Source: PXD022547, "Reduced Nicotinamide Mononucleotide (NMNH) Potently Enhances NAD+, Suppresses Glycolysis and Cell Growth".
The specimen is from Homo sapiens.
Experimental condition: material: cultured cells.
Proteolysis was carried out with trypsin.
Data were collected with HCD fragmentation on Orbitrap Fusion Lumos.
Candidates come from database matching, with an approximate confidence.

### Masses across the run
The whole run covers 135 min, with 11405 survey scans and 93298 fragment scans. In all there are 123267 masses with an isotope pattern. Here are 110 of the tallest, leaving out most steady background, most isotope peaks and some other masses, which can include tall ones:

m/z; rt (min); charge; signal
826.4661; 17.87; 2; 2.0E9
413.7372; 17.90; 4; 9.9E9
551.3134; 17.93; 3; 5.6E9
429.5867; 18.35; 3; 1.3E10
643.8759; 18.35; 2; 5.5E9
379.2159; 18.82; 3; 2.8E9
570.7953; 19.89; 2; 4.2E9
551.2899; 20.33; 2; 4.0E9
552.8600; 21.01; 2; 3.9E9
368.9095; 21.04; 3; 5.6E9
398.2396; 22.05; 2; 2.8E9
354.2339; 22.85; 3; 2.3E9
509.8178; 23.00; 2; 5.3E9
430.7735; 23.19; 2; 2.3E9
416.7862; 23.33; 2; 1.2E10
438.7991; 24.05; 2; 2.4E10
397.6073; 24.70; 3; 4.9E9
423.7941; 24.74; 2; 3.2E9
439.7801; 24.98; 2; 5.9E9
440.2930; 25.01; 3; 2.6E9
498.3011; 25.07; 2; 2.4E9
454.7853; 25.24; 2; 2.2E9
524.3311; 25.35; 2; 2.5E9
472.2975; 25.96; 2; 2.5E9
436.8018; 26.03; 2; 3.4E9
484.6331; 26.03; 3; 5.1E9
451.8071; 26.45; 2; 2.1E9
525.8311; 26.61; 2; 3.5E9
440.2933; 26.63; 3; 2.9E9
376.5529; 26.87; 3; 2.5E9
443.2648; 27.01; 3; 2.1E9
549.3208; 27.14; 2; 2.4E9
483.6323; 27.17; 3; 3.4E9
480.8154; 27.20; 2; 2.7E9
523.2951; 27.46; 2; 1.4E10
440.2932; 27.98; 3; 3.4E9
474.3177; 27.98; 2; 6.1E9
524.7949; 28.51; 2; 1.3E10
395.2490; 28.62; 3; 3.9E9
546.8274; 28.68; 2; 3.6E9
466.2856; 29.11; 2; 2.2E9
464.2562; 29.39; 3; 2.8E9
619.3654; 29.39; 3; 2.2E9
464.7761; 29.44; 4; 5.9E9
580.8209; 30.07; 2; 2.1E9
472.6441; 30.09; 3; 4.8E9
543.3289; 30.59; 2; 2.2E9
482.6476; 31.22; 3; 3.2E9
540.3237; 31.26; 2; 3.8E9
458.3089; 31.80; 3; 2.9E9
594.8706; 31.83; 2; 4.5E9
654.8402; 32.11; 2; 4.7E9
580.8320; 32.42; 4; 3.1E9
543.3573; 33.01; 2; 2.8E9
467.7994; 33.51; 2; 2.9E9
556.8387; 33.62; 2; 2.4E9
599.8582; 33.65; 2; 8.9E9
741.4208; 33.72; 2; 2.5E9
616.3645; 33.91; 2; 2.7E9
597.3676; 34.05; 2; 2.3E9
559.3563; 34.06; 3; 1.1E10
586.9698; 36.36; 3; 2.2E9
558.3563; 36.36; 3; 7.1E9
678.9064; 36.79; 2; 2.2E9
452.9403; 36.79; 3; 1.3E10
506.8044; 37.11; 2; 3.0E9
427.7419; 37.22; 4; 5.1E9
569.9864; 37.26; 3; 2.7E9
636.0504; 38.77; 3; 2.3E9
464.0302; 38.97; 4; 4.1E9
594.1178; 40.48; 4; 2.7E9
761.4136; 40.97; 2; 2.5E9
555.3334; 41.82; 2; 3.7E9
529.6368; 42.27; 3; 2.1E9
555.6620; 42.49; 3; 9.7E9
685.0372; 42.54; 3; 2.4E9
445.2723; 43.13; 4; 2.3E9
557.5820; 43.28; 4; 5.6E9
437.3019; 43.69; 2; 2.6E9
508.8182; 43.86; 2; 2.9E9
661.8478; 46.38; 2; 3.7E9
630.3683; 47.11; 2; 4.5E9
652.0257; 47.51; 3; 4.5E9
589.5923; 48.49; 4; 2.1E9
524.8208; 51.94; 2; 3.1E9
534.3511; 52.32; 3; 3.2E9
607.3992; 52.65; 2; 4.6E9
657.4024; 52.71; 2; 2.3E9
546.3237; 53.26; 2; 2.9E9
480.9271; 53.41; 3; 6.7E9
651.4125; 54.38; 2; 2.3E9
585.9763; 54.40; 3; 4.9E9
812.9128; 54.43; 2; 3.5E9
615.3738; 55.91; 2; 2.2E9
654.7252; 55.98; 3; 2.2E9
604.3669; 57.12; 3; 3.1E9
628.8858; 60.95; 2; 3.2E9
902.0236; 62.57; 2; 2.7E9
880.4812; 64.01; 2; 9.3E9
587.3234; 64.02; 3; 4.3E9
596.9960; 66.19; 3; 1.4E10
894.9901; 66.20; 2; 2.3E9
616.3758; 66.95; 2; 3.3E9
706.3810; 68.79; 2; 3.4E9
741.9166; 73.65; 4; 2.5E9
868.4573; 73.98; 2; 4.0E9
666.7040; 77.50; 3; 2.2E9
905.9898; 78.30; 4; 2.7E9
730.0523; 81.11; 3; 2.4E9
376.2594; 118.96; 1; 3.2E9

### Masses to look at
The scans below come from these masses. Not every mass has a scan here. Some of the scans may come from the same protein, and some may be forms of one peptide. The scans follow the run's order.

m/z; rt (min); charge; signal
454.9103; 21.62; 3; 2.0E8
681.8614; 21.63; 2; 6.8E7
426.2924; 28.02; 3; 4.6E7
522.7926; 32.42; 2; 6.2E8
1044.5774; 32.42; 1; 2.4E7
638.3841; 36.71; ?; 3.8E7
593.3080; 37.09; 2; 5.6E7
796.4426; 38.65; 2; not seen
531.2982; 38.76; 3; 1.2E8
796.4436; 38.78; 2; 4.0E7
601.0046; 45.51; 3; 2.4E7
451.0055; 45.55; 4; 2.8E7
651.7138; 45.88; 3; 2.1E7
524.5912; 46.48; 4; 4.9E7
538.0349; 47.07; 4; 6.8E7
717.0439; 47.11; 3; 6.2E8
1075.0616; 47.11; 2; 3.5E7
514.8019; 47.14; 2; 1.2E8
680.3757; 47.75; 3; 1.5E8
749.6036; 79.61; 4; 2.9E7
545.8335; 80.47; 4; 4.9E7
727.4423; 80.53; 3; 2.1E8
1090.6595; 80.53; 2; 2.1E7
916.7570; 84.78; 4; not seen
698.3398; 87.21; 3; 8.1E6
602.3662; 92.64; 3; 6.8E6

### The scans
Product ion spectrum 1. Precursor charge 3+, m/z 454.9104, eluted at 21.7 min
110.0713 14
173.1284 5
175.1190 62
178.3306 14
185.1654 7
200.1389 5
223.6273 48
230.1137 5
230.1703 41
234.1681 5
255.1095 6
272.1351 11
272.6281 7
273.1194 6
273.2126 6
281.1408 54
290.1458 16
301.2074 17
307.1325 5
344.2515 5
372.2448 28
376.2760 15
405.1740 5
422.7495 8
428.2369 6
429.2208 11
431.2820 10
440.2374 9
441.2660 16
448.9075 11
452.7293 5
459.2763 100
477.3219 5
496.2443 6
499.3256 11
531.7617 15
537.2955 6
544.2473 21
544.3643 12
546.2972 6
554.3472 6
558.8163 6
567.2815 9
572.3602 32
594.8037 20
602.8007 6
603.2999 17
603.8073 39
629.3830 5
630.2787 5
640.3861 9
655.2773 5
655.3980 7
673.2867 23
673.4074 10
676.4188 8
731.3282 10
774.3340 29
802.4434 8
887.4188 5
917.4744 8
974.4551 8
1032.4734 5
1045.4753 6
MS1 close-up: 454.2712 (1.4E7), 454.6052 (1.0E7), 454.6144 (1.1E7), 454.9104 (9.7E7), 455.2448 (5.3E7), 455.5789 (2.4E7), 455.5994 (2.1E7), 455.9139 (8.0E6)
Peak labels: y1 = 175.1190 | y2 = 290.1458 | y3^2 = 223.6273 | y4^2 = 281.1408 | y7^2 = 452.7293 | y8^2 = 496.2443 | y9^2 = 531.7617 | b1 = 301.2074 | b2 = 372.2448 | b3 = 459.2763 | b4 = 572.3602 | b5 = 673.4074 | b6 = 802.4434 | b7 = 917.4744 | b8^2 = 537.2955 | b9^2 = 594.8037 | y2-18 = 272.1351 | y2-17 = 273.1194 | y3-18 = 428.2369 | y3-17 = 429.2208 | y4-17 = 544.2473 | y4-17^2 = 272.6281 | y5-17 = 673.2867 | y6-17 = 774.3340 | y7-17 = 887.4188 | y8-17 = 974.4551 | b3-18 = 441.2660 | b4-18 = 554.3472 | b5-18 = 655.3980 | a1 = 273.2126 | a2 = 344.2515 | a3 = 431.2820 | a4 = 544.3643 | precursor-18^3 = 448.9075 | tag ion = 230.1703
What it could be:
* (+229.16)-AASLTEDRDR, 0.99

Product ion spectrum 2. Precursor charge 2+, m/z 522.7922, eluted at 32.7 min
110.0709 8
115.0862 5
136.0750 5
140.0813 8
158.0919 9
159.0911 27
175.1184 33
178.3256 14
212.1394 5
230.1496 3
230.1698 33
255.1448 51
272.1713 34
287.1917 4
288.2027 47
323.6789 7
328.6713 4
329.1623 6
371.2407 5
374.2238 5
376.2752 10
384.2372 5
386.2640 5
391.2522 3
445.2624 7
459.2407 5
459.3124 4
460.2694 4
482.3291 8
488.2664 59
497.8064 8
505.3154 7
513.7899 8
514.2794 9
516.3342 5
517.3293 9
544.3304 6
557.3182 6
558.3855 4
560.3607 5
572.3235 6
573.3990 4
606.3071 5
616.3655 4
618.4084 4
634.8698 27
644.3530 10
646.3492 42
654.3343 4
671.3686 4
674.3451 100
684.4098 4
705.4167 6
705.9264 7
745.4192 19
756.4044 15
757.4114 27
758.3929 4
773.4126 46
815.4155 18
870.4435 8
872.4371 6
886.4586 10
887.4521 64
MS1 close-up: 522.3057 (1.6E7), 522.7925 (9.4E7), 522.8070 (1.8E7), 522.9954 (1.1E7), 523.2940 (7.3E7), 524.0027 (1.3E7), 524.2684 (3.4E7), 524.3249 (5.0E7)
Peak labels: y1 = 175.1184 | y2 = 272.1713 | y3 = 371.2407 | y4 = 557.3182 | y6 = 758.3929 | b1 = 287.1917 | b2 = 374.2238 | b3 = 488.2664 | b4 = 674.3451 | b5 = 773.4126 | y1-17 = 158.0919 | y2-17 = 255.1448 | y5-17 = 654.3343 | a3 = 460.2694 | a4 = 646.3492 | a5 = 745.4192 | precursor-18^2 = 513.7899 | precursor-17^2 = 514.2794 | immonium W = 159.0911 | tag ion = 230.1698
What it could be:
* (+229.16)-GSNWVPR, 0.99

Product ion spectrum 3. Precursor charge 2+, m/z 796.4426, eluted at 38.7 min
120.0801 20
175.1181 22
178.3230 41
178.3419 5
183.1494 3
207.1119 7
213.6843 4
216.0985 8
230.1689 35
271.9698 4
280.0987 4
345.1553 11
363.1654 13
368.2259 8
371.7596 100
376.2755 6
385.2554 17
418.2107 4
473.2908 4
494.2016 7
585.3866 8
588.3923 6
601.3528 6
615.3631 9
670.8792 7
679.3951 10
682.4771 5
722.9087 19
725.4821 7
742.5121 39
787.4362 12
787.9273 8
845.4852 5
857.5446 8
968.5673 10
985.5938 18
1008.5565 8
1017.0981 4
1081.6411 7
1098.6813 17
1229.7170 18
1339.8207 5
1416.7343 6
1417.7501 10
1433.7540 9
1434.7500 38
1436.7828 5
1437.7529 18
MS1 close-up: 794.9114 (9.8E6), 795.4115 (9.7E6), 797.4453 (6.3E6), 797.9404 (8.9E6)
Peak labels: y1 = 175.1181 | y3 = 385.2554 | y4 = 742.5121 | y5 = 857.5446 | y6 = 985.5938 | y7 = 1098.6813 | y8 = 1229.7170 | y8^2 = 615.3631 | y9^2 = 679.3951 | y10^2 = 722.9087 | b3 = 363.1654 | b4 = 494.2016 | b10 = 1417.7501 | y3-17 = 368.2259 | y4-17 = 725.4821 | y6-17 = 968.5673 | y7-17 = 1081.6411 | y9-17^2 = 670.8792 | b3-18 = 345.1553 | a2 = 207.1119 | precursor-18^2 = 787.4362 | precursor-17^2 = 787.9273 | internal SQ = 216.0985 | internal DK(+229.16) = 473.2908 | internal QDK(+229.16) = 601.3528 | immonium F = 120.0801 | tag ion = 230.1689
What it could be:
* FSQMLQDK(+229.16)PLR, 0.99

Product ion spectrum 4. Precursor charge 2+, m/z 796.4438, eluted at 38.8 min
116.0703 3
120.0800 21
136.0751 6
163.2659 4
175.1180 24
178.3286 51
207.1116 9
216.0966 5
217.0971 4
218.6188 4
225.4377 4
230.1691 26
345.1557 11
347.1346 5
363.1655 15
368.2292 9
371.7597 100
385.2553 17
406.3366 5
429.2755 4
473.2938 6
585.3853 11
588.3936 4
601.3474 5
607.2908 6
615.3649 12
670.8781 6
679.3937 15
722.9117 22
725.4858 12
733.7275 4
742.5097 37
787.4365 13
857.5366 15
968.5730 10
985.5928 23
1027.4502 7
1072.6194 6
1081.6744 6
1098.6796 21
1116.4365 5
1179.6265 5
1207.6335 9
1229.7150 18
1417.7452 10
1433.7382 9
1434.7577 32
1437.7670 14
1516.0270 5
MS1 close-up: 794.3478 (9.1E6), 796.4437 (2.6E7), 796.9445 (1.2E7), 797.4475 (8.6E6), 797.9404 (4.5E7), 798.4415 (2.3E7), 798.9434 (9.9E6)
The same precursor as scan 3 and at about the same time. The peaks in common include scan 3's y4, y5, y6, y7, y8, y8^2, y9^2 and y10^2.
Peak labels: y1 = 175.1180 | y3 = 385.2553 | y4 = 742.5097 | y5 = 857.5366 | y5^2 = 429.2755 | y6 = 985.5928 | y7 = 1098.6796 | y8 = 1229.7150 | y8^2 = 615.3649 | y9^2 = 679.3937 | y10^2 = 722.9117 | b3 = 363.1655 | b5 = 607.2908 | b8 = 1207.6335 | b10 = 1417.7452 | y3-17 = 368.2292 | y4-17 = 725.4858 | y6-17 = 968.5730 | y9-17^2 = 670.8781 | b2-18 = 217.0971 | b3-18 = 345.1557 | a2 = 207.1116 | precursor-18^2 = 787.4365 | internal SQ = 216.0966 | internal SQM = 347.1346 | internal DK(+229.16) = 473.2938 | internal QDK(+229.16) = 601.3474 | immonium F = 120.0800 | tag ion = 230.1691
What it could be:
* FSQMLQDK(+229.16)PLR, 0.99

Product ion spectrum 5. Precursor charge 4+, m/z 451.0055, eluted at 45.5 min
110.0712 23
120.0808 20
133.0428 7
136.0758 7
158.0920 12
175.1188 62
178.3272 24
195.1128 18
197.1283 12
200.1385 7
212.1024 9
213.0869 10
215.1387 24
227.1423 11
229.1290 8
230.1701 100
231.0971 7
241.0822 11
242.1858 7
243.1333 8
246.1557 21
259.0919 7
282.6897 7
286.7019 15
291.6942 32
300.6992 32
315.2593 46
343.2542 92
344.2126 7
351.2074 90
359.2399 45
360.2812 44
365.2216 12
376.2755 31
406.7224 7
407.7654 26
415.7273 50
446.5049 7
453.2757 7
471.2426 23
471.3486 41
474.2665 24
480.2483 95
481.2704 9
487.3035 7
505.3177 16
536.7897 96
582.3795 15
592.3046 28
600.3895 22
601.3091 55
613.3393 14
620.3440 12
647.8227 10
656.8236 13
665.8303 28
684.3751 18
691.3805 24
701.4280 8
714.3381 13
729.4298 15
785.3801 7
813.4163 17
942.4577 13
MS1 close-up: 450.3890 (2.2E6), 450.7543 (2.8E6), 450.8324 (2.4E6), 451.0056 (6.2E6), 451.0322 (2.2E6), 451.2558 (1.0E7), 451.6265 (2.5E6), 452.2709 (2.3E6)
Peak labels: y1 = 175.1188 | y2 = 246.1557 | y3 = 359.2399 | y4 = 474.2665 | y6^2 = 351.2074 | y7^2 = 415.7273 | y8^2 = 480.2483 | y9^2 = 536.7897 | y10^2 = 601.3091 | y11^2 = 665.8303 | b2 = 471.3486 | b3 = 600.3895 | b3^2 = 300.6992 | b4 = 729.4298 | b4^2 = 365.2216 | y1-17 = 158.0920 | y2-17 = 229.1290 | y5-17 = 613.3393 | y6-17 = 684.3751 | y7-17 = 813.4163 | y7-18^2 = 406.7224 | y8-17 = 942.4577 | y8-18^2 = 471.2426 | y10-18^2 = 592.3046 | y11-18^2 = 656.8236 | b3-18 = 582.3795 | b3-18^2 = 291.6942 | precursor-18^4 = 446.5049 | internal EL-28 = 215.1387 | internal EE-28 = 231.0971 | internal EE-18 = 241.0822 | internal EL = 243.1333 | internal EE = 259.0919 | internal K(+229.16)E = 487.3035 | tag ion = 230.1701
What it could be:
* LK(+229.16)EELEEARDIAR, 0.99

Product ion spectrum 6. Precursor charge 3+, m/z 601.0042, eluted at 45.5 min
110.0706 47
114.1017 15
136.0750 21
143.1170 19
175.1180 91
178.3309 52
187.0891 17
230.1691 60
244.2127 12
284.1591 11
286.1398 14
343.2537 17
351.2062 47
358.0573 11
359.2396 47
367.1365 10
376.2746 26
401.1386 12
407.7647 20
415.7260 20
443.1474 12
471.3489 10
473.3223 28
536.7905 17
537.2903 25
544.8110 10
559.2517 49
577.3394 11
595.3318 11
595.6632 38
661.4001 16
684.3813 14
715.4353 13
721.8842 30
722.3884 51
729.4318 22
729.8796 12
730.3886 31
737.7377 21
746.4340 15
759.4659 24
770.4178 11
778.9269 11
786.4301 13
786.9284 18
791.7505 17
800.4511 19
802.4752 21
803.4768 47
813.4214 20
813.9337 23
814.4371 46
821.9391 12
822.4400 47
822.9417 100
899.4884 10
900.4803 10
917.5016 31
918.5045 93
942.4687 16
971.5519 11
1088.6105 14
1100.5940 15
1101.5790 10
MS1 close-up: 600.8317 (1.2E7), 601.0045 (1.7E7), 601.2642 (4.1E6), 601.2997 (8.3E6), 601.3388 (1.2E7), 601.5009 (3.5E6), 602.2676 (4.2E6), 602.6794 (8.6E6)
Same neutral mass as scan 5, at another charge and at about the same time. Recurring here: that scan's b2, b4, y1, y3, y6^2, y7^2 and y9^2.
Peak labels: y1 = 175.1180 | y3 = 359.2396 | y6^2 = 351.2062 | y7^2 = 415.7260 | y9^2 = 536.7905 | b2 = 471.3489 | b4 = 729.4318 | b6 = 971.5519 | b7 = 1100.5940 | b10^2 = 721.8842 | b12^2 = 813.9337 | y6-17 = 684.3813 | y7-17 = 813.4214 | y8-17 = 942.4687 | precursor-17^3 = 595.3318 | tag ion = 230.1691 | b10^2 isotope = 722.3884 | b12^2 isotope = 814.4371
What it could be:
* LK(+229.16)EELEEARDIAR, 0.99

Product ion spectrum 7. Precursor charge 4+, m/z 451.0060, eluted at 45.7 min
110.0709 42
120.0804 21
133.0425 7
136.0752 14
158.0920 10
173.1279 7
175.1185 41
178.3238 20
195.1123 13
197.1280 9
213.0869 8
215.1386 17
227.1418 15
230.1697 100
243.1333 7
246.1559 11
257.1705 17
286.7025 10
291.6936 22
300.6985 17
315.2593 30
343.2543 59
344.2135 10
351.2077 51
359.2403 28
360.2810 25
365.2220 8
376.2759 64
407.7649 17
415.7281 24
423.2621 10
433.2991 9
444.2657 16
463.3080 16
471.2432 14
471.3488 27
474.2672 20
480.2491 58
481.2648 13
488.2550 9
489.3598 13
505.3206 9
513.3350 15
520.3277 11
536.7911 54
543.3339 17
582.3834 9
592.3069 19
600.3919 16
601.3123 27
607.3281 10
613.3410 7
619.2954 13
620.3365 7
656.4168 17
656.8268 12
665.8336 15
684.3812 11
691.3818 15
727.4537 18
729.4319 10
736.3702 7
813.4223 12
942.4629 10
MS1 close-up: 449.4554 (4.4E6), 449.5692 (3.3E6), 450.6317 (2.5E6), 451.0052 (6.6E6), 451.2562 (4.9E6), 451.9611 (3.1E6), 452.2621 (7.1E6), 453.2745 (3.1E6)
The same precursor as scan 5 and at about the same time. The peaks in common include that scan's y3, y4, y6^2, y7^2, y8^2, y9^2, y10^2 and y11^2.
Peak labels: y1 = 175.1185 | y2 = 246.1559 | y3 = 359.2403 | y4 = 474.2672 | y6^2 = 351.2077 | y7^2 = 415.7281 | y8^2 = 480.2491 | y9^2 = 536.7911 | y10^2 = 601.3123 | y11^2 = 665.8336 | b2 = 471.3488 | b3 = 600.3919 | b3^2 = 300.6985 | b4 = 729.4319 | b4^2 = 365.2220 | y1-17 = 158.0920 | y5-17 = 613.3410 | y6-17 = 684.3812 | y7-17 = 813.4223 | y8-17 = 942.4629 | y8-18^2 = 471.2432 | y10-18^2 = 592.3069 | y11-18^2 = 656.8268 | b3-18 = 582.3834 | b3-18^2 = 291.6936 | internal EL-28 = 215.1386 | internal EL = 243.1333 | tag ion = 230.1697
What it could be:
* LK(+229.16)EELEEARDIAR, 0.99

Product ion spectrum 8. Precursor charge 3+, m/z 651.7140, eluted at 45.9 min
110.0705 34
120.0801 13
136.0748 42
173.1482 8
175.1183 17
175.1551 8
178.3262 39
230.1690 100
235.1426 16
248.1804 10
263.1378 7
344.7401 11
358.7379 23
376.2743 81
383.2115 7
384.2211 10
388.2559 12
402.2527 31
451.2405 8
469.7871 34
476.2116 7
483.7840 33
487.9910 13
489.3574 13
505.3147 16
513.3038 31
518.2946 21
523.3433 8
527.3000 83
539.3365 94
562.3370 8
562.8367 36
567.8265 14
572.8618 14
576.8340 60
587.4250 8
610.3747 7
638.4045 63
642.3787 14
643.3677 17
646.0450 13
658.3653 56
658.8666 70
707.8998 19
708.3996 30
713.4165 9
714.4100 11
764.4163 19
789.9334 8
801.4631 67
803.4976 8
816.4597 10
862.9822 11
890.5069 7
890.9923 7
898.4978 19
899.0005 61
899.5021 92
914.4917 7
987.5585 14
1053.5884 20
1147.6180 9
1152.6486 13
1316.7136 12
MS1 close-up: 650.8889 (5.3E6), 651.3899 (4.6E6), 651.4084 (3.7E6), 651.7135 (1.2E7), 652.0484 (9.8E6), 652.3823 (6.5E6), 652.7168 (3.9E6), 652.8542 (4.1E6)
Peak labels: y1 = 376.2743 | y2 = 539.3365 | y3 = 638.4045 | y4 = 801.4631 | y6 = 987.5585 | b1 = 587.4250 | b2^2 = 358.7379 | b3 = 803.4976 | b3^2 = 402.2527 | b4^2 = 483.7840 | b5 = 1053.5884 | b5^2 = 527.3000 | b6^2 = 576.8340 | b7^2 = 658.3653 | b8^2 = 707.8998 | b5-18^2 = 518.2946 | b6-18^2 = 567.8265 | internal VY-28 = 235.1426 | internal VY = 263.1378 | immonium Y = 136.0748 | tag ion = 230.1690 | b7^2 isotope = 658.8666 | b8^2 isotope = 708.3996
What it could be:
* (+229.16)-K(+229.16)ESYSVYVYK(+229.16), 0.99

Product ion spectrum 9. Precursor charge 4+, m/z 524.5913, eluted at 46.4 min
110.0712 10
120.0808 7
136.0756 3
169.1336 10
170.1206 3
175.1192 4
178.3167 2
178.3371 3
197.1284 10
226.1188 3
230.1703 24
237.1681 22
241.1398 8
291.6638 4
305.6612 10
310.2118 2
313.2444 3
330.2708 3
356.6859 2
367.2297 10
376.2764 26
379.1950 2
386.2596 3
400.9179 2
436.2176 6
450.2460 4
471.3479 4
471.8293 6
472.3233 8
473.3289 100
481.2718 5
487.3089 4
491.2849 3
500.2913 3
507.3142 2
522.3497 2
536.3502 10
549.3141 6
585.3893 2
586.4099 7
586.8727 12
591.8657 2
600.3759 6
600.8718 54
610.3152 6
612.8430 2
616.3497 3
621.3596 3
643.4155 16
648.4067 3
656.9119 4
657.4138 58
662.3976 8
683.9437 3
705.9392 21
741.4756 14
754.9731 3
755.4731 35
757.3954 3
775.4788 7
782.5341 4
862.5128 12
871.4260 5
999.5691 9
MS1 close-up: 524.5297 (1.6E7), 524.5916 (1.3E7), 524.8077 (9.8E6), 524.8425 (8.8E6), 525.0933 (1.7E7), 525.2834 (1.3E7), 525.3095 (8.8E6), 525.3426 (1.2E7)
Peak labels: y1 = 376.2764 | y2 = 473.3289 | y2^2 = 237.1681 | y3 = 586.4099 | y5 = 782.5341 | b2 = 471.3479 | b3 = 585.3893 | b4^2 = 471.8293 | b5^2 = 536.3502 | b6^2 = 600.8718 | b6^3 = 400.9179 | b7^2 = 657.4138 | b8^2 = 705.9392 | b9^2 = 755.4731 | b6-18^2 = 591.8657 | b7-18^2 = 648.4067 | a1 = 330.2708 | internal PV-28 = 169.1336 | internal PV = 197.1284 | internal LPV = 310.2118 | internal K(+229.16)E = 487.3089 | internal K(+229.16)EE = 616.3497 | tag ion = 230.1703
What it could be:
* (+229.16)-KLNK(+229.16)EELPVIPK(+229.16), 0.60
* K(+229.16)LNK(+229.16)EELPVIPK(+229.16), 0.35
The peaks do not settle the modification site.

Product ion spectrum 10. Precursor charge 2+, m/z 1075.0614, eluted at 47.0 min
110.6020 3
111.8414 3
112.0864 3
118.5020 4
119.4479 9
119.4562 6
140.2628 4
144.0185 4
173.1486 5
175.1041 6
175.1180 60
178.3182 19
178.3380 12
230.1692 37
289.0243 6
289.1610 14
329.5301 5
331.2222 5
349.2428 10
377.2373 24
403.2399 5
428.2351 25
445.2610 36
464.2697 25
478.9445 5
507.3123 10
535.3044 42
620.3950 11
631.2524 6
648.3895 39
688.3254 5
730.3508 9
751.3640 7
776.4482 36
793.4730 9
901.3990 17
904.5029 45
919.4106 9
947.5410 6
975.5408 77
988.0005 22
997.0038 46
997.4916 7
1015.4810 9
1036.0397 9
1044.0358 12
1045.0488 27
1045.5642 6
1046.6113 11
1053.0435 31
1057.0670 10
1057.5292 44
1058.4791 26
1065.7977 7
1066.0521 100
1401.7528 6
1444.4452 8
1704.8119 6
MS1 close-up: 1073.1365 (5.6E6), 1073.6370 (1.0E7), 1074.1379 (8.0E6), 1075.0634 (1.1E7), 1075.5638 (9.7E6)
Peak labels: y1 = 175.1180 | y2 = 331.2222 | y3 = 445.2610 | y13^2 = 751.3640 | b1 = 377.2373 | b2 = 464.2697 | b3 = 535.3044 | b4 = 648.3895 | b5 = 776.4482 | b6 = 904.5029 | b7 = 975.5408 | b11 = 1401.7528 | b16^2 = 988.0005 | y3-17 = 428.2351 | y6-18 = 730.3508 | y9-17 = 1058.4791 | a1 = 349.2428 | a3 = 507.3123 | a4 = 620.3950 | a7 = 947.5410 | precursor-18^2 = 1066.0521 | internal PTESTD = 631.2524 | immonium R-17 = 112.0864 | tag ion = 230.1692
What it could be:
* (+229.16)-FSALQQAVPTESTDNRR, 0.99

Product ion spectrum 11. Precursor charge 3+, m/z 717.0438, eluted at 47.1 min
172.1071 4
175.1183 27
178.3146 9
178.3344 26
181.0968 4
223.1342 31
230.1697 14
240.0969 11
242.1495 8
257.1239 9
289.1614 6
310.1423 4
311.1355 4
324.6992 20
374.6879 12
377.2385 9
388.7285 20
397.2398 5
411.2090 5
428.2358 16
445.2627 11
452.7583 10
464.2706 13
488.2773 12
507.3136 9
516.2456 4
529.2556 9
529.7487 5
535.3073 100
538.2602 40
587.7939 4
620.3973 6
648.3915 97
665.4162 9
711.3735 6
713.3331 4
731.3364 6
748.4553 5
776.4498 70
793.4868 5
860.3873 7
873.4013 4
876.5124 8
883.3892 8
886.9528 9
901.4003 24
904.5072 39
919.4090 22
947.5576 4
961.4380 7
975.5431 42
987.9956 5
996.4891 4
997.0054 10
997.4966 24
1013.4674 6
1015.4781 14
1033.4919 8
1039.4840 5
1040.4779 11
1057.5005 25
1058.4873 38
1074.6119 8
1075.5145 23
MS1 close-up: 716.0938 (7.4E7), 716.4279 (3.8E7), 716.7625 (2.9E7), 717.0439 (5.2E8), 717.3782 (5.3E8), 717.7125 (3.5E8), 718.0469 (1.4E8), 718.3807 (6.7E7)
The same neutral mass as scan 10, in a different charge state and at about the same time. The peaks in common include scan 10's b2, b3, b4, b5, b6, b7, y1 and y3.
Peak labels: y1 = 175.1183 | y3 = 445.2627 | y3^2 = 223.1342 | y6^2 = 374.6879 | y9 = 1075.5145 | y9^2 = 538.2602 | y10^2 = 587.7939 | y16^2 = 886.9528 | b1 = 377.2385 | b2 = 464.2706 | b3 = 535.3073 | b4 = 648.3915 | b5 = 776.4498 | b6 = 904.5072 | b7 = 975.5431 | b8 = 1074.6119 | y3-17 = 428.2358 | y6-17 = 731.3364 | y7-17 = 860.3873 | y8-17 = 961.4380 | y9-18 = 1057.5005 | y9-17 = 1058.4873 | y9-18^2 = 529.2556 | y9-17^2 = 529.7487 | a3 = 507.3136 | a4 = 620.3973 | a5 = 748.4553 | a6 = 876.5124 | precursor-17^3 = 711.3735 | internal LQ = 242.1495 | internal QQ = 257.1239 | tag ion = 230.1697
What it could be:
* (+229.16)-FSALQQAVPTESTDNRR, 0.99

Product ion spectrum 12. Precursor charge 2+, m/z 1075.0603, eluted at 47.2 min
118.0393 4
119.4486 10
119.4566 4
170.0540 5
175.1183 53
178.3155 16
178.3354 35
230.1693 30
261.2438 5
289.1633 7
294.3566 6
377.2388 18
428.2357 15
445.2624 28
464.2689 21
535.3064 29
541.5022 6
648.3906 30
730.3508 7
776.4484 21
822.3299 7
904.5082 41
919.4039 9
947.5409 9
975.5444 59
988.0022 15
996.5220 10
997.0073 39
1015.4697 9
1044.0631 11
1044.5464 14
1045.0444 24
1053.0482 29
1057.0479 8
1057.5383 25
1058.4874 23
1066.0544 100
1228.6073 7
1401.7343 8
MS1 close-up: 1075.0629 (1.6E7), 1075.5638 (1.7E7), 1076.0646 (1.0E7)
Same precursor as scan 10 and at about the same time. The peaks in common include scan 10's b3, b4, b5, b6, b7, b16^2, y1 and y3.
Peak labels: y1 = 175.1183 | y3 = 445.2624 | b1 = 377.2388 | b2 = 464.2689 | b3 = 535.3064 | b4 = 648.3906 | b5 = 776.4484 | b6 = 904.5082 | b7 = 975.5444 | b16^2 = 988.0022 | y3-17 = 428.2357 | y6-18 = 730.3508 | y9-17 = 1058.4874 | precursor-18^2 = 1066.0544 | tag ion = 230.1693
What it could be:
* (+229.16)-FSALQQAVPTESTDNRR, 0.99

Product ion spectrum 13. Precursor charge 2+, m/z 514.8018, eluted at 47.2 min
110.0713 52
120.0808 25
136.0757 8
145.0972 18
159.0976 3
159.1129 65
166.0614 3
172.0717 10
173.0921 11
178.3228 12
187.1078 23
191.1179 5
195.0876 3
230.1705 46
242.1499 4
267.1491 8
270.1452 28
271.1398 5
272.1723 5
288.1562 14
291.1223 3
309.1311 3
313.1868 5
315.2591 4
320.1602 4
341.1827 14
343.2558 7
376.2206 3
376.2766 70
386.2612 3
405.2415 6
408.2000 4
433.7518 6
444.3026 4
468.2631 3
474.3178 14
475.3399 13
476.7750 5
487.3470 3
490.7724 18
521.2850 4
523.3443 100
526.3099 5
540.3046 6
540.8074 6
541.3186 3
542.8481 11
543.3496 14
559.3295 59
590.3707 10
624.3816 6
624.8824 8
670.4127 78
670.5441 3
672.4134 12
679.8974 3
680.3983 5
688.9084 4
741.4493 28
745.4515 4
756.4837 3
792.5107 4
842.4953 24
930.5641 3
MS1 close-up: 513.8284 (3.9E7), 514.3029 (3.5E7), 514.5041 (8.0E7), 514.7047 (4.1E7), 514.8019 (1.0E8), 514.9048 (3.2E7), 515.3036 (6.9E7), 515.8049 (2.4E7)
Peak labels: y1 = 376.2766 | y2 = 523.3443 | y3 = 670.4127 | y4 = 741.4493 | y5 = 842.4953 | b2 = 187.1078 | b3 = 288.1562 | b3-18 = 270.1452 | b4-18 = 341.1827 | a2 = 159.1129 | internal TA-28 = 145.0972 | internal TA = 173.0921 | internal TAF = 320.1602 | immonium F = 120.0808 | tag ion = 230.1705
What it could be:
* SVTAFFK(+229.16), 0.98

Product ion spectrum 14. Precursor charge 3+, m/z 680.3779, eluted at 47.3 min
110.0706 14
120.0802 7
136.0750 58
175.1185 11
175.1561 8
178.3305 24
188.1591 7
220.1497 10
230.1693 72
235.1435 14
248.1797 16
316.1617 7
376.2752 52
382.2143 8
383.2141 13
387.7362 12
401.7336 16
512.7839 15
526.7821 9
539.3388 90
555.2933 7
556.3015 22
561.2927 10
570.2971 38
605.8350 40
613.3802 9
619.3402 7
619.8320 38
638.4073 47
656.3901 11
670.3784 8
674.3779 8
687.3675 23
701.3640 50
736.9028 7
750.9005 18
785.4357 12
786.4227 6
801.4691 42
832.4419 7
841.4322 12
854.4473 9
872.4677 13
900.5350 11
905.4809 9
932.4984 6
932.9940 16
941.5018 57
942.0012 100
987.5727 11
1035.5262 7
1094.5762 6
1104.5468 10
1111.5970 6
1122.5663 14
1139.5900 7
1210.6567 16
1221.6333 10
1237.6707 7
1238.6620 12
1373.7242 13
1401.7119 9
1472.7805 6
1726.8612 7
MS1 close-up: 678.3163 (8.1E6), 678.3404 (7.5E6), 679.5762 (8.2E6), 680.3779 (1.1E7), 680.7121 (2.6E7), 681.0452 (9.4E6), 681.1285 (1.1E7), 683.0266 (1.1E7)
Compared with scan 8, this peptide measures about 85.99 Da heavier. Shared peaks include scan 8's y1, y2, y3, y4 and y6. Shifted by that mass, divided by the ion's charge: scan 8's b2^2 to 401.7336 (b4^2 here), b4^2 to 526.7821 (b6^2 here), b5 to 1139.5900 (b7 here), b5^2 to 570.2971 (b7^2 here), b6^2 to 619.8320 (b8^2 here).
Peak labels: y1 = 376.2752 | y2 = 539.3388 | y3 = 638.4073 | y4 = 801.4691 | y5 = 900.5350 | y6 = 987.5727 | y8 = 1237.6707 | y8^2 = 619.3402 | b4^2 = 401.7336 | b6^2 = 526.7821 | b7 = 1139.5900 | b7^2 = 570.2971 | b8 = 1238.6620 | b8^2 = 619.8320 | b9 = 1401.7119 | b9^2 = 701.3640 | b10^2 = 750.9005 | b3-17 = 656.3901 | b4-17 = 785.4357 | b5-17 = 872.4677 | b6-17 = 1035.5262 | b7-17 = 1122.5663 | b7-18^2 = 561.2927 | b8-17 = 1221.6333 | a7 = 1111.5970 | a8 = 1210.6567 | a9 = 1373.7242 | precursor-18^3 = 674.3779 | immonium Y = 136.0750 | tag ion = 230.1693
What it could be:
* (+229.16)-SRK(+72.02)ESYSVYVYK(+229.16), 0.75

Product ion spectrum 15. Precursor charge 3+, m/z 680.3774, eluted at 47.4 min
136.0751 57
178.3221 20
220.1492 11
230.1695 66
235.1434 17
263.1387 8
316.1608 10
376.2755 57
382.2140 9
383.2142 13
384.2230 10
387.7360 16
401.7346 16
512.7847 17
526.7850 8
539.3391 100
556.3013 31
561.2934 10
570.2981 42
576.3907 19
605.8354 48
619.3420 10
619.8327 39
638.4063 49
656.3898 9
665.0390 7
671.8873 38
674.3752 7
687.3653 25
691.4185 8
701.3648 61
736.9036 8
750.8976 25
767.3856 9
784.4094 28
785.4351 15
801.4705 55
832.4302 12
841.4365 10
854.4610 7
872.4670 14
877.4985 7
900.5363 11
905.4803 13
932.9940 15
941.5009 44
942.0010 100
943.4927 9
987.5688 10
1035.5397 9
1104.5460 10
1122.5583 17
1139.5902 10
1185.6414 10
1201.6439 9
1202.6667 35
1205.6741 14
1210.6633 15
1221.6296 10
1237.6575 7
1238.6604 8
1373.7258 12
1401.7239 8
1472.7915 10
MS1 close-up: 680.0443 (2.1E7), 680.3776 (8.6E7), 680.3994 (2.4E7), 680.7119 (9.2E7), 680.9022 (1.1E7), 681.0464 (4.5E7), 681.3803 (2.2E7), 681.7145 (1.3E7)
Compared with scan 8, this peptide measures about 85.99 Da heavier. Shared peaks include that scan's y1, y2, y3, y4 and y6. Shifted by that mass, divided by the ion's charge: scan 8's b2^2 to 401.7346 (b4^2 here), b4^2 to 526.7850 (b6^2 here), b5 to 1139.5902 (b7 here), b5^2 to 570.2981 (b7^2 here), b6^2 to 619.8327 (b8^2 here).
Peak labels: y1 = 376.2755 | y2 = 539.3391 | y3 = 638.4063 | y4 = 801.4705 | y5 = 900.5363 | y6 = 987.5688 | y8 = 1237.6575 | y8^2 = 619.3420 | b4^2 = 401.7346 | b6^2 = 526.7850 | b7 = 1139.5902 | b7^2 = 570.2981 | b8 = 1238.6604 | b8^2 = 619.8327 | b9 = 1401.7239 | b9^2 = 701.3648 | b10^2 = 750.8976 | b11^2 = 832.4302 | b3-17 = 656.3898 | b4-17 = 785.4351 | b5-17 = 872.4670 | b6-17 = 1035.5397 | b7-17 = 1122.5583 | b7-18^2 = 561.2934 | b8-17 = 1221.6296 | a8 = 1210.6633 | a9 = 1373.7258 | precursor-18^3 = 674.3752 | internal VY-28 = 235.1434 | internal VY = 263.1387 | immonium Y = 136.0751 | tag ion = 230.1695
What it could be:
* (+229.16)-SRK(+72.02)ESYSVYVYK(+229.16), 0.75

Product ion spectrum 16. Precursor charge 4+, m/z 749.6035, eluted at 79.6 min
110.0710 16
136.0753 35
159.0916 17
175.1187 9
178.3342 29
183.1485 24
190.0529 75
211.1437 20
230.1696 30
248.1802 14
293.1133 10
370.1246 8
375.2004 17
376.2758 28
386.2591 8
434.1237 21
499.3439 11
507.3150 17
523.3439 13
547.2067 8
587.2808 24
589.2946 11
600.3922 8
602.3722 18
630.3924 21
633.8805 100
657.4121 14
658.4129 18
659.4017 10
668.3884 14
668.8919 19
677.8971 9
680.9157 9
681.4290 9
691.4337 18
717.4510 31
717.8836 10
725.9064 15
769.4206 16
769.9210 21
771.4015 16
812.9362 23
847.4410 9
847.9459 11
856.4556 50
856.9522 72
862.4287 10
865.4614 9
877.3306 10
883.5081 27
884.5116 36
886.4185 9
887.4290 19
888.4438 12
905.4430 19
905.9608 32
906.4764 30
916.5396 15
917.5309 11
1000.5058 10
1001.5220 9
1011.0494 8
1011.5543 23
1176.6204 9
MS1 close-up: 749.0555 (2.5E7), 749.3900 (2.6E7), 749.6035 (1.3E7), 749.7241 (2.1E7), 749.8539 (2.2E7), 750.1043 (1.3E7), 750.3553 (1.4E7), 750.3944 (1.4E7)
Peak labels: none made
What it could be: none found
Some peaks fit a peptide that may have been co-isolated: (+229.16)-GVLTGPEYEALDALPDAER, charge 3, m/z 749.06; its peaks: y1 = 175.1187 | y3 = 375.2004 | b2 = 386.2591 | b3 = 499.3439 | y5 = 587.2808 | b4 = 600.3922 | b5 = 657.4121 | y7 = 771.4015 | b7 = 883.5081

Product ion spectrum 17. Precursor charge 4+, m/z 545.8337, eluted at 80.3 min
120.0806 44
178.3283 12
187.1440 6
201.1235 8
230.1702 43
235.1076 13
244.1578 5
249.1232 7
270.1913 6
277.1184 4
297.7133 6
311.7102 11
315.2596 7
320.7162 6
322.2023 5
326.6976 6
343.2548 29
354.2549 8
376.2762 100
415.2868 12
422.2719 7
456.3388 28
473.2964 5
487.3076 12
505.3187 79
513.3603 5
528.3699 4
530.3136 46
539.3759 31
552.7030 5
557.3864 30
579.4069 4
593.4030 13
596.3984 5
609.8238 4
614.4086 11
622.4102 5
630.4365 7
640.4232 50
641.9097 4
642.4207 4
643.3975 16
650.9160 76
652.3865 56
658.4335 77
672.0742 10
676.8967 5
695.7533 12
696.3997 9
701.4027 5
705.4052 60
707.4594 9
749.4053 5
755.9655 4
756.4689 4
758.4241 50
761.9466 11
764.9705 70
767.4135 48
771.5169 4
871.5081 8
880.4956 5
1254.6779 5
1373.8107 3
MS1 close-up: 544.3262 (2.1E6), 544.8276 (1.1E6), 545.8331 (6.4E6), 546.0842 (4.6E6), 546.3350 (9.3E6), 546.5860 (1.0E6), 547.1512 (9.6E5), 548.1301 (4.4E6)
Peak labels: y1 = 376.2762 | y2 = 505.3187 | y3 = 652.3865 | y3^2 = 326.6976 | y4 = 767.4135 | y5 = 880.4956 | y7^2 = 676.8967 | y8^2 = 705.4052 | y9^2 = 761.9466 | b1 = 343.2548 | b2 = 456.3388 | b3 = 557.3864 | b4 = 658.4335 | b5 = 771.5169 | b7^2 = 593.4030 | b8^2 = 650.9160 | b9^2 = 707.4594 | b10^2 = 764.9705 | y2-18 = 487.3076 | y2-18^2 = 244.1578 | y4-18 = 749.4053 | y8-18^2 = 696.3997 | b3-18 = 539.3759 | b4-18 = 640.4232 | b8-18^2 = 641.9097 | b10-18^2 = 755.9655 | a1 = 315.2596 | a4 = 630.4365 | internal FE-28 = 249.1232 | internal FE = 277.1184 | internal GK(+229.16) = 415.2868 | internal IGK(+229.16) = 528.3699 | internal GK(+229.16)D = 530.3136 | internal IGK(+229.16)D = 643.3975 | internal K(+229.16)DLD = 701.4027 | immonium F = 120.0806 | tag ion = 230.1702 | b10-18^2 isotope = 756.4689
What it could be:
* (+229.16)-LLTTIGK(+229.16)DLDFEK(+229.16), 0.99

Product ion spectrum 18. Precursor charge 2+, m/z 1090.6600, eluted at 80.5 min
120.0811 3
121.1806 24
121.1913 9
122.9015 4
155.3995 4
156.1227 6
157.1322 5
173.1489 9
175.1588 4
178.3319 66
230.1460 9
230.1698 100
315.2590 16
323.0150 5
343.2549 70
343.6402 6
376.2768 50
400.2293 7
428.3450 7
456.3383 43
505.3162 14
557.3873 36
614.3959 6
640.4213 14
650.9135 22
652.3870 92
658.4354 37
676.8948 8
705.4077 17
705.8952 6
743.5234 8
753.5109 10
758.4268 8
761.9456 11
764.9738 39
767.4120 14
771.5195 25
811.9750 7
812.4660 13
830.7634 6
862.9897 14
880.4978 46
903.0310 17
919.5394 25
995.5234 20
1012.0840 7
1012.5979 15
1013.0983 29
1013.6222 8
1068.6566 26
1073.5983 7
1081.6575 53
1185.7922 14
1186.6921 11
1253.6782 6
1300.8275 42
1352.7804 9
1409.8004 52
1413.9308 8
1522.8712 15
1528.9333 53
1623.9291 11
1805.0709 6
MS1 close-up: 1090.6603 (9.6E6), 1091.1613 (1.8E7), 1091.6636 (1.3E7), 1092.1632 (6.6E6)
The same neutral mass as scan 17, at another charge and at about the same time. The peaks in common include that scan's y1, y2, y3, y4, y5, y7^2, y8^2 and y9^2.
Peak labels: y1 = 376.2768 | y2 = 505.3162 | y3 = 652.3870 | y4 = 767.4120 | y5 = 880.4978 | y6 = 995.5234 | y7 = 1352.7804 | y7^2 = 676.8948 | y8 = 1409.8004 | y8^2 = 705.4077 | y9 = 1522.8712 | y9^2 = 761.9456 | y10 = 1623.9291 | y10^2 = 812.4660 | y11^2 = 862.9897 | y12^2 = 919.5394 | b1 = 343.2549 | b2 = 456.3383 | b3 = 557.3873 | b4 = 658.4354 | b5 = 771.5195 | b7 = 1185.7922 | b8 = 1300.8275 | b8^2 = 650.9135 | b9 = 1413.9308 | b10 = 1528.9333 | b10^2 = 764.9738 | b12 = 1805.0709 | b12^2 = 903.0310 | b4-18 = 640.4213 | b5-18 = 753.5109 | a1 = 315.2590 | a2 = 428.3450 | a5 = 743.5234 | precursor-18^2 = 1081.6575 | immonium F = 120.0811 | tag ion = 230.1698
What it could be:
* (+229.16)-LLTTIGK(+229.16)DLDFEK(+229.16), 0.99

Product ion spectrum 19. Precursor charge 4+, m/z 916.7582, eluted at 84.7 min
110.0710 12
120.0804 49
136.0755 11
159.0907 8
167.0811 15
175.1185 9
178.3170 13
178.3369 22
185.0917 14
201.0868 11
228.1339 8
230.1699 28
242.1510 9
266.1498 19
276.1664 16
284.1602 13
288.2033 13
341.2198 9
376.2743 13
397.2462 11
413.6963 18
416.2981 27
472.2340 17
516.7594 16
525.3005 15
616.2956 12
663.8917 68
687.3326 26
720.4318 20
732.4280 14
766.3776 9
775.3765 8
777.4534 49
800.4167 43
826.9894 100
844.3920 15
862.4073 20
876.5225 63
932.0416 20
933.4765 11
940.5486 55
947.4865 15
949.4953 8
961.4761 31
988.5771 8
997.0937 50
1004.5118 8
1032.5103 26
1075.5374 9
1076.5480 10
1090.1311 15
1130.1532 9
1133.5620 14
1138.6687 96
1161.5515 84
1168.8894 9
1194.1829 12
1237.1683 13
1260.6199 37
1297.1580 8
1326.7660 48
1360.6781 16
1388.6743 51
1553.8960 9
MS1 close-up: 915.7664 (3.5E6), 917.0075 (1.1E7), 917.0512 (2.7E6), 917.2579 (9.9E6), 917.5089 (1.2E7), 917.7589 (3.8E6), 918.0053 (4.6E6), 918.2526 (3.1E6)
Peak labels: y1 = 376.2743 | y4 = 732.4280 | y9 = 1326.7660 | y9^2 = 663.8917 | y10^2 = 720.4318 | y11 = 1553.8960 | y11^2 = 777.4534 | y12^2 = 826.9894 | y13^2 = 876.5225 | y14^2 = 940.5486 | y15^2 = 997.0937 | y17^2 = 1090.1311 | y18^2 = 1138.6687 | b6 = 775.3765 | b7 = 862.4073 | b8 = 961.4761 | b9 = 1032.5103 | b9^2 = 516.7594 | b10 = 1161.5515 | b11 = 1260.6199 | b12 = 1388.6743 | y14-17^2 = 932.0416 | y15-17^2 = 988.5771 | y18-17^2 = 1130.1532 | y19-17^2 = 1194.1829 | b7-18 = 844.3920 | b8-18^2 = 472.2340 | a8 = 933.4765 | a9 = 1004.5118 | a10 = 1133.5620 | a12 = 1360.6781 | internal PS-18 = 167.0811 | internal PS = 185.0917 | internal AE = 201.0868 | internal VQ = 228.1339 | internal LQ = 242.1510 | internal PSV-18 = 266.1498 | internal PSV = 284.1602 | internal VLQ = 341.2198 | internal PSVL = 397.2462 | internal PSVLQ = 525.3005 | immonium W = 159.0907 | tag ion = 230.1699
What it could be:
* RETWTTSVAEVQPSVLQVVNLPLVERPVC(+57.02)K(+229.16), 0.99

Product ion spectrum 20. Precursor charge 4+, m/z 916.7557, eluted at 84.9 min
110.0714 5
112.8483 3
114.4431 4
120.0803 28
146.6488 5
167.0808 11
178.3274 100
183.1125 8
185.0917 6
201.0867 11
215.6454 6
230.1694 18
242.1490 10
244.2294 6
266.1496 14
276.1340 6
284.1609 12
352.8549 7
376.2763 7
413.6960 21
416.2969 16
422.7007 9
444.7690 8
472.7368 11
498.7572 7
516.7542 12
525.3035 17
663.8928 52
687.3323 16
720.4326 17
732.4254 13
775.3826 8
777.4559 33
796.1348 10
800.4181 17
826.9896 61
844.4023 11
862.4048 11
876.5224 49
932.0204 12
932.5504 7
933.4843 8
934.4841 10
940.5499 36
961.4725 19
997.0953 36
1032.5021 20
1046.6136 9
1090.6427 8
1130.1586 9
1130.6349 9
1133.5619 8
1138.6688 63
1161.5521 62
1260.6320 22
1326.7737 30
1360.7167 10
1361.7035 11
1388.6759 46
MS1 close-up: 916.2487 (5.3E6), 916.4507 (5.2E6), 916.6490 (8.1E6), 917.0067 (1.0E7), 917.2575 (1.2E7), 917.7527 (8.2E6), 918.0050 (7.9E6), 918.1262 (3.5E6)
The same precursor as scan 19 and at about the same time. The peaks in common include scan 19's y9^2, y10^2, y11^2, y12^2, y13^2, y14^2, y15^2 and y18^2.
Peak labels: y1 = 376.2763 | y4 = 732.4254 | y5^2 = 444.7690 | y9 = 1326.7737 | y9^2 = 663.8928 | y10^2 = 720.4326 | y11^2 = 777.4559 | y12^2 = 826.9896 | y13^2 = 876.5224 | y14^2 = 940.5499 | y15^2 = 997.0953 | y18^2 = 1138.6688 | b6 = 775.3826 | b7 = 862.4048 | b8 = 961.4725 | b9 = 1032.5021 | b9^2 = 516.7542 | b10 = 1161.5521 | b11 = 1260.6320 | b12 = 1388.6759 | y18-17^2 = 1130.1586 | b7-18 = 844.4023 | b7-18^2 = 422.7007 | a10 = 1133.5619 | internal PS-18 = 167.0808 | internal PS = 185.0917 | internal AE = 201.0867 | internal LQ = 242.1490 | internal PSV-18 = 266.1496 | internal PSV = 284.1609 | internal PSVLQ = 525.3035 | tag ion = 230.1694
What it could be:
* RETWTTSVAEVQPSVLQVVNLPLVERPVC(+57.02)K(+229.16), 0.99

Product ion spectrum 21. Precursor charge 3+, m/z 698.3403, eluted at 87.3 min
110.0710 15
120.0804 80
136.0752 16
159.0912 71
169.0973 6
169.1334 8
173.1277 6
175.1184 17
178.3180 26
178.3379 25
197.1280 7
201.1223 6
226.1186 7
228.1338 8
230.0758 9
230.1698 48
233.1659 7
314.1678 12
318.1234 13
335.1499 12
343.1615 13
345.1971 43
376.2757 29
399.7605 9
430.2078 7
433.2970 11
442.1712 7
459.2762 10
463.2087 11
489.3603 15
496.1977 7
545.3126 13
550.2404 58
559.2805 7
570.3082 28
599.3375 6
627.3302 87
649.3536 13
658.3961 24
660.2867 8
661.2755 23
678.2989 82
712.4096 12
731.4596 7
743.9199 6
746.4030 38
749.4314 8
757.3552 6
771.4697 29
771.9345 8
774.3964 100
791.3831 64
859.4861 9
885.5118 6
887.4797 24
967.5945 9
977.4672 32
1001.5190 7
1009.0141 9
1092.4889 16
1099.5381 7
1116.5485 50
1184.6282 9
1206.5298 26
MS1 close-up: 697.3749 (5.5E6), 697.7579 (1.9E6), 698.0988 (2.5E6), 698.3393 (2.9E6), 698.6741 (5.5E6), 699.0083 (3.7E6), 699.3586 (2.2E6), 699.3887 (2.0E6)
Peak labels: y1 = 175.1184 | y2 = 335.1499 | y3 = 463.2087 | y4 = 550.2404 | y5 = 678.2989 | y6 = 791.3831 | y7 = 977.4672 | y8 = 1092.4889 | y9 = 1206.5298 | b1 = 345.1971 | b3 = 570.3082 | b4 = 627.3302 | b5 = 774.3964 | b6 = 887.4797 | b7 = 1001.5190 | b8 = 1116.5485 | y2-17 = 318.1234 | y5-18 = 660.2867 | y5-17 = 661.2755 | a4 = 599.3375 | a5 = 746.4030 | a6 = 859.4861 | internal PQ = 226.1186 | internal IN = 228.1338 | internal ND = 230.0758 | internal IND = 343.1615 | internal PQGF = 430.2078 | immonium F = 120.0804 | immonium W = 159.0912 | tag ion = 230.1698
What it could be:
* (+229.16)-DPQGFINDWLQSQC(+57.02)R, 0.99

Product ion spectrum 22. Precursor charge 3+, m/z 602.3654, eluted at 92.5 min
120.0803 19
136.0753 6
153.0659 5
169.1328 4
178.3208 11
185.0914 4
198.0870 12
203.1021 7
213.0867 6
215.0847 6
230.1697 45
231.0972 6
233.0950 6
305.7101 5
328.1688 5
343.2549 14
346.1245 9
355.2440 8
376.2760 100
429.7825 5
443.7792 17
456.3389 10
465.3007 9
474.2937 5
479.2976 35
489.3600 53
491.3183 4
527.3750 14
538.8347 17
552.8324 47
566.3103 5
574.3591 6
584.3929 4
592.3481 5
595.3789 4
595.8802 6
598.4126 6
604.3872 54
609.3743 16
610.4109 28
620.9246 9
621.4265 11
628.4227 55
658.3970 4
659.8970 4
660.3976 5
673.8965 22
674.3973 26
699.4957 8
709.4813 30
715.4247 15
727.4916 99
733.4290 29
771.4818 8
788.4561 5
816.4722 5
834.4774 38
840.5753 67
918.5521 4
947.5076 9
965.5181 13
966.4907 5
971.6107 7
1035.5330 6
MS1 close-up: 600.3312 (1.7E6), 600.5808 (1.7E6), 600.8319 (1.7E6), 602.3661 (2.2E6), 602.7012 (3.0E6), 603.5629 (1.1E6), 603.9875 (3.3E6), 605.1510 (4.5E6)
Peak labels: y1 = 376.2760 | y2 = 489.3600 | y3 = 604.3872 | y4 = 733.4290 | y5 = 834.4774 | y6 = 965.5181 | b1 = 343.2549 | b2 = 456.3389 | b3 = 527.3750 | b4 = 628.4227 | b5 = 727.4916 | b6 = 840.5753 | b7 = 971.6107 | y4-18 = 715.4247 | y5-18 = 816.4722 | y6-18 = 947.5076 | b4-18 = 610.4109 | b5-18 = 709.4813 | a5 = 699.4957 | internal TE-28 = 203.1021 | internal TE-18 = 213.0867 | internal MT-18 = 215.0847 | internal TE = 231.0972 | internal MT = 233.0950 | internal TED = 346.1245 | tag ion = 230.1697
What it could be:
* (+229.16)-IIATVLMTEDIK(+229.16), 0.99

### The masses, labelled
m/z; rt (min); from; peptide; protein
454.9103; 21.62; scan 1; (+229.16)-AASLTEDRDR; EIF4G1
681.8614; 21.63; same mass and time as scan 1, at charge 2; (+229.16)-AASLTEDRDR; EIF4G1
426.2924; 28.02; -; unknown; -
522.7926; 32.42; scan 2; (+229.16)-GSNWVPR; EIF4G1
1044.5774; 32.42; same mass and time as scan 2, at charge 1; (+229.16)-GSNWVPR; EIF4G1
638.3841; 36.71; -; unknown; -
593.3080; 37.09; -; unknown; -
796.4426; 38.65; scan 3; FSQMLQDK(+229.16)PLR; CCDC86
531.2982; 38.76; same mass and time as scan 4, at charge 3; FSQMLQDK(+229.16)PLR; CCDC86
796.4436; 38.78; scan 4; FSQMLQDK(+229.16)PLR; CCDC86
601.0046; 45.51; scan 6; LK(+229.16)EELEEARDIAR; EIF4G1
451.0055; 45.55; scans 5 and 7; LK(+229.16)EELEEARDIAR; EIF4G1
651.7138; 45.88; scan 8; (+229.16)-K(+229.16)ESYSVYVYK(+229.16); H2BC12 (or a close relative)
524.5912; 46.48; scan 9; (+229.16)-KLNK(+229.16)EELPVIPK(+229.16) (site uncertain); CCDC86
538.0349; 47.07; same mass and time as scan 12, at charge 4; (+229.16)-FSALQQAVPTESTDNRR; EIF4G1
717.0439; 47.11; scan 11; (+229.16)-FSALQQAVPTESTDNRR; EIF4G1
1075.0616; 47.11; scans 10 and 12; (+229.16)-FSALQQAVPTESTDNRR; EIF4G1
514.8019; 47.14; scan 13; SVTAFFK(+229.16); EIF4G1
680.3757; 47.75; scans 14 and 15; (+229.16)-SRK(+72.02)ESYSVYVYK(+229.16) (uncertain); H2BC12 (or a close relative), if the peptide is right
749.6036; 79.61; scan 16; unknown; -
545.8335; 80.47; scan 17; (+229.16)-LLTTIGK(+229.16)DLDFEK(+229.16); EIF4G1 (or a close relative)
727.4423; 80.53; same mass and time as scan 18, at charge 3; (+229.16)-LLTTIGK(+229.16)DLDFEK(+229.16); EIF4G1 (or a close relative)
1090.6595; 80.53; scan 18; (+229.16)-LLTTIGK(+229.16)DLDFEK(+229.16); EIF4G1 (or a close relative)
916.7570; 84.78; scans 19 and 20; RETWTTSVAEVQPSVLQVVNLPLVERPVC(+57.02)K(+229.16); F2 of Bos taurus, a contaminant
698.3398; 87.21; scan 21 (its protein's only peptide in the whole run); (+229.16)-DPQGFINDWLQSQC(+57.02)R; SMARCD1 (rests on one peptide)
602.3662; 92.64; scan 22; (+229.16)-IIATVLMTEDIK(+229.16); EIF4G1

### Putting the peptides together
- Scans 1, 2, 5, 6, 7, 10, 11, 12, 13, 17, 18 and 22: 7 peptides of Eukaryotic translation initiation factor 4 gamma 1 (EIF4G1, Q04637). These scans cover residues 715-726, 880-892, 938-950, 987-993, 1123-1139, 1207-1216 and 1581-1587 of its 1599 residues. 1 of the peptides could also come from a close relative.
- Scans 3, 4 and 9: 2 peptides of Coiled-coil domain-containing protein 86 (CCDC86, Q9H6F5). These scans cover residues 226-237 and 254-264 of its 360 residues.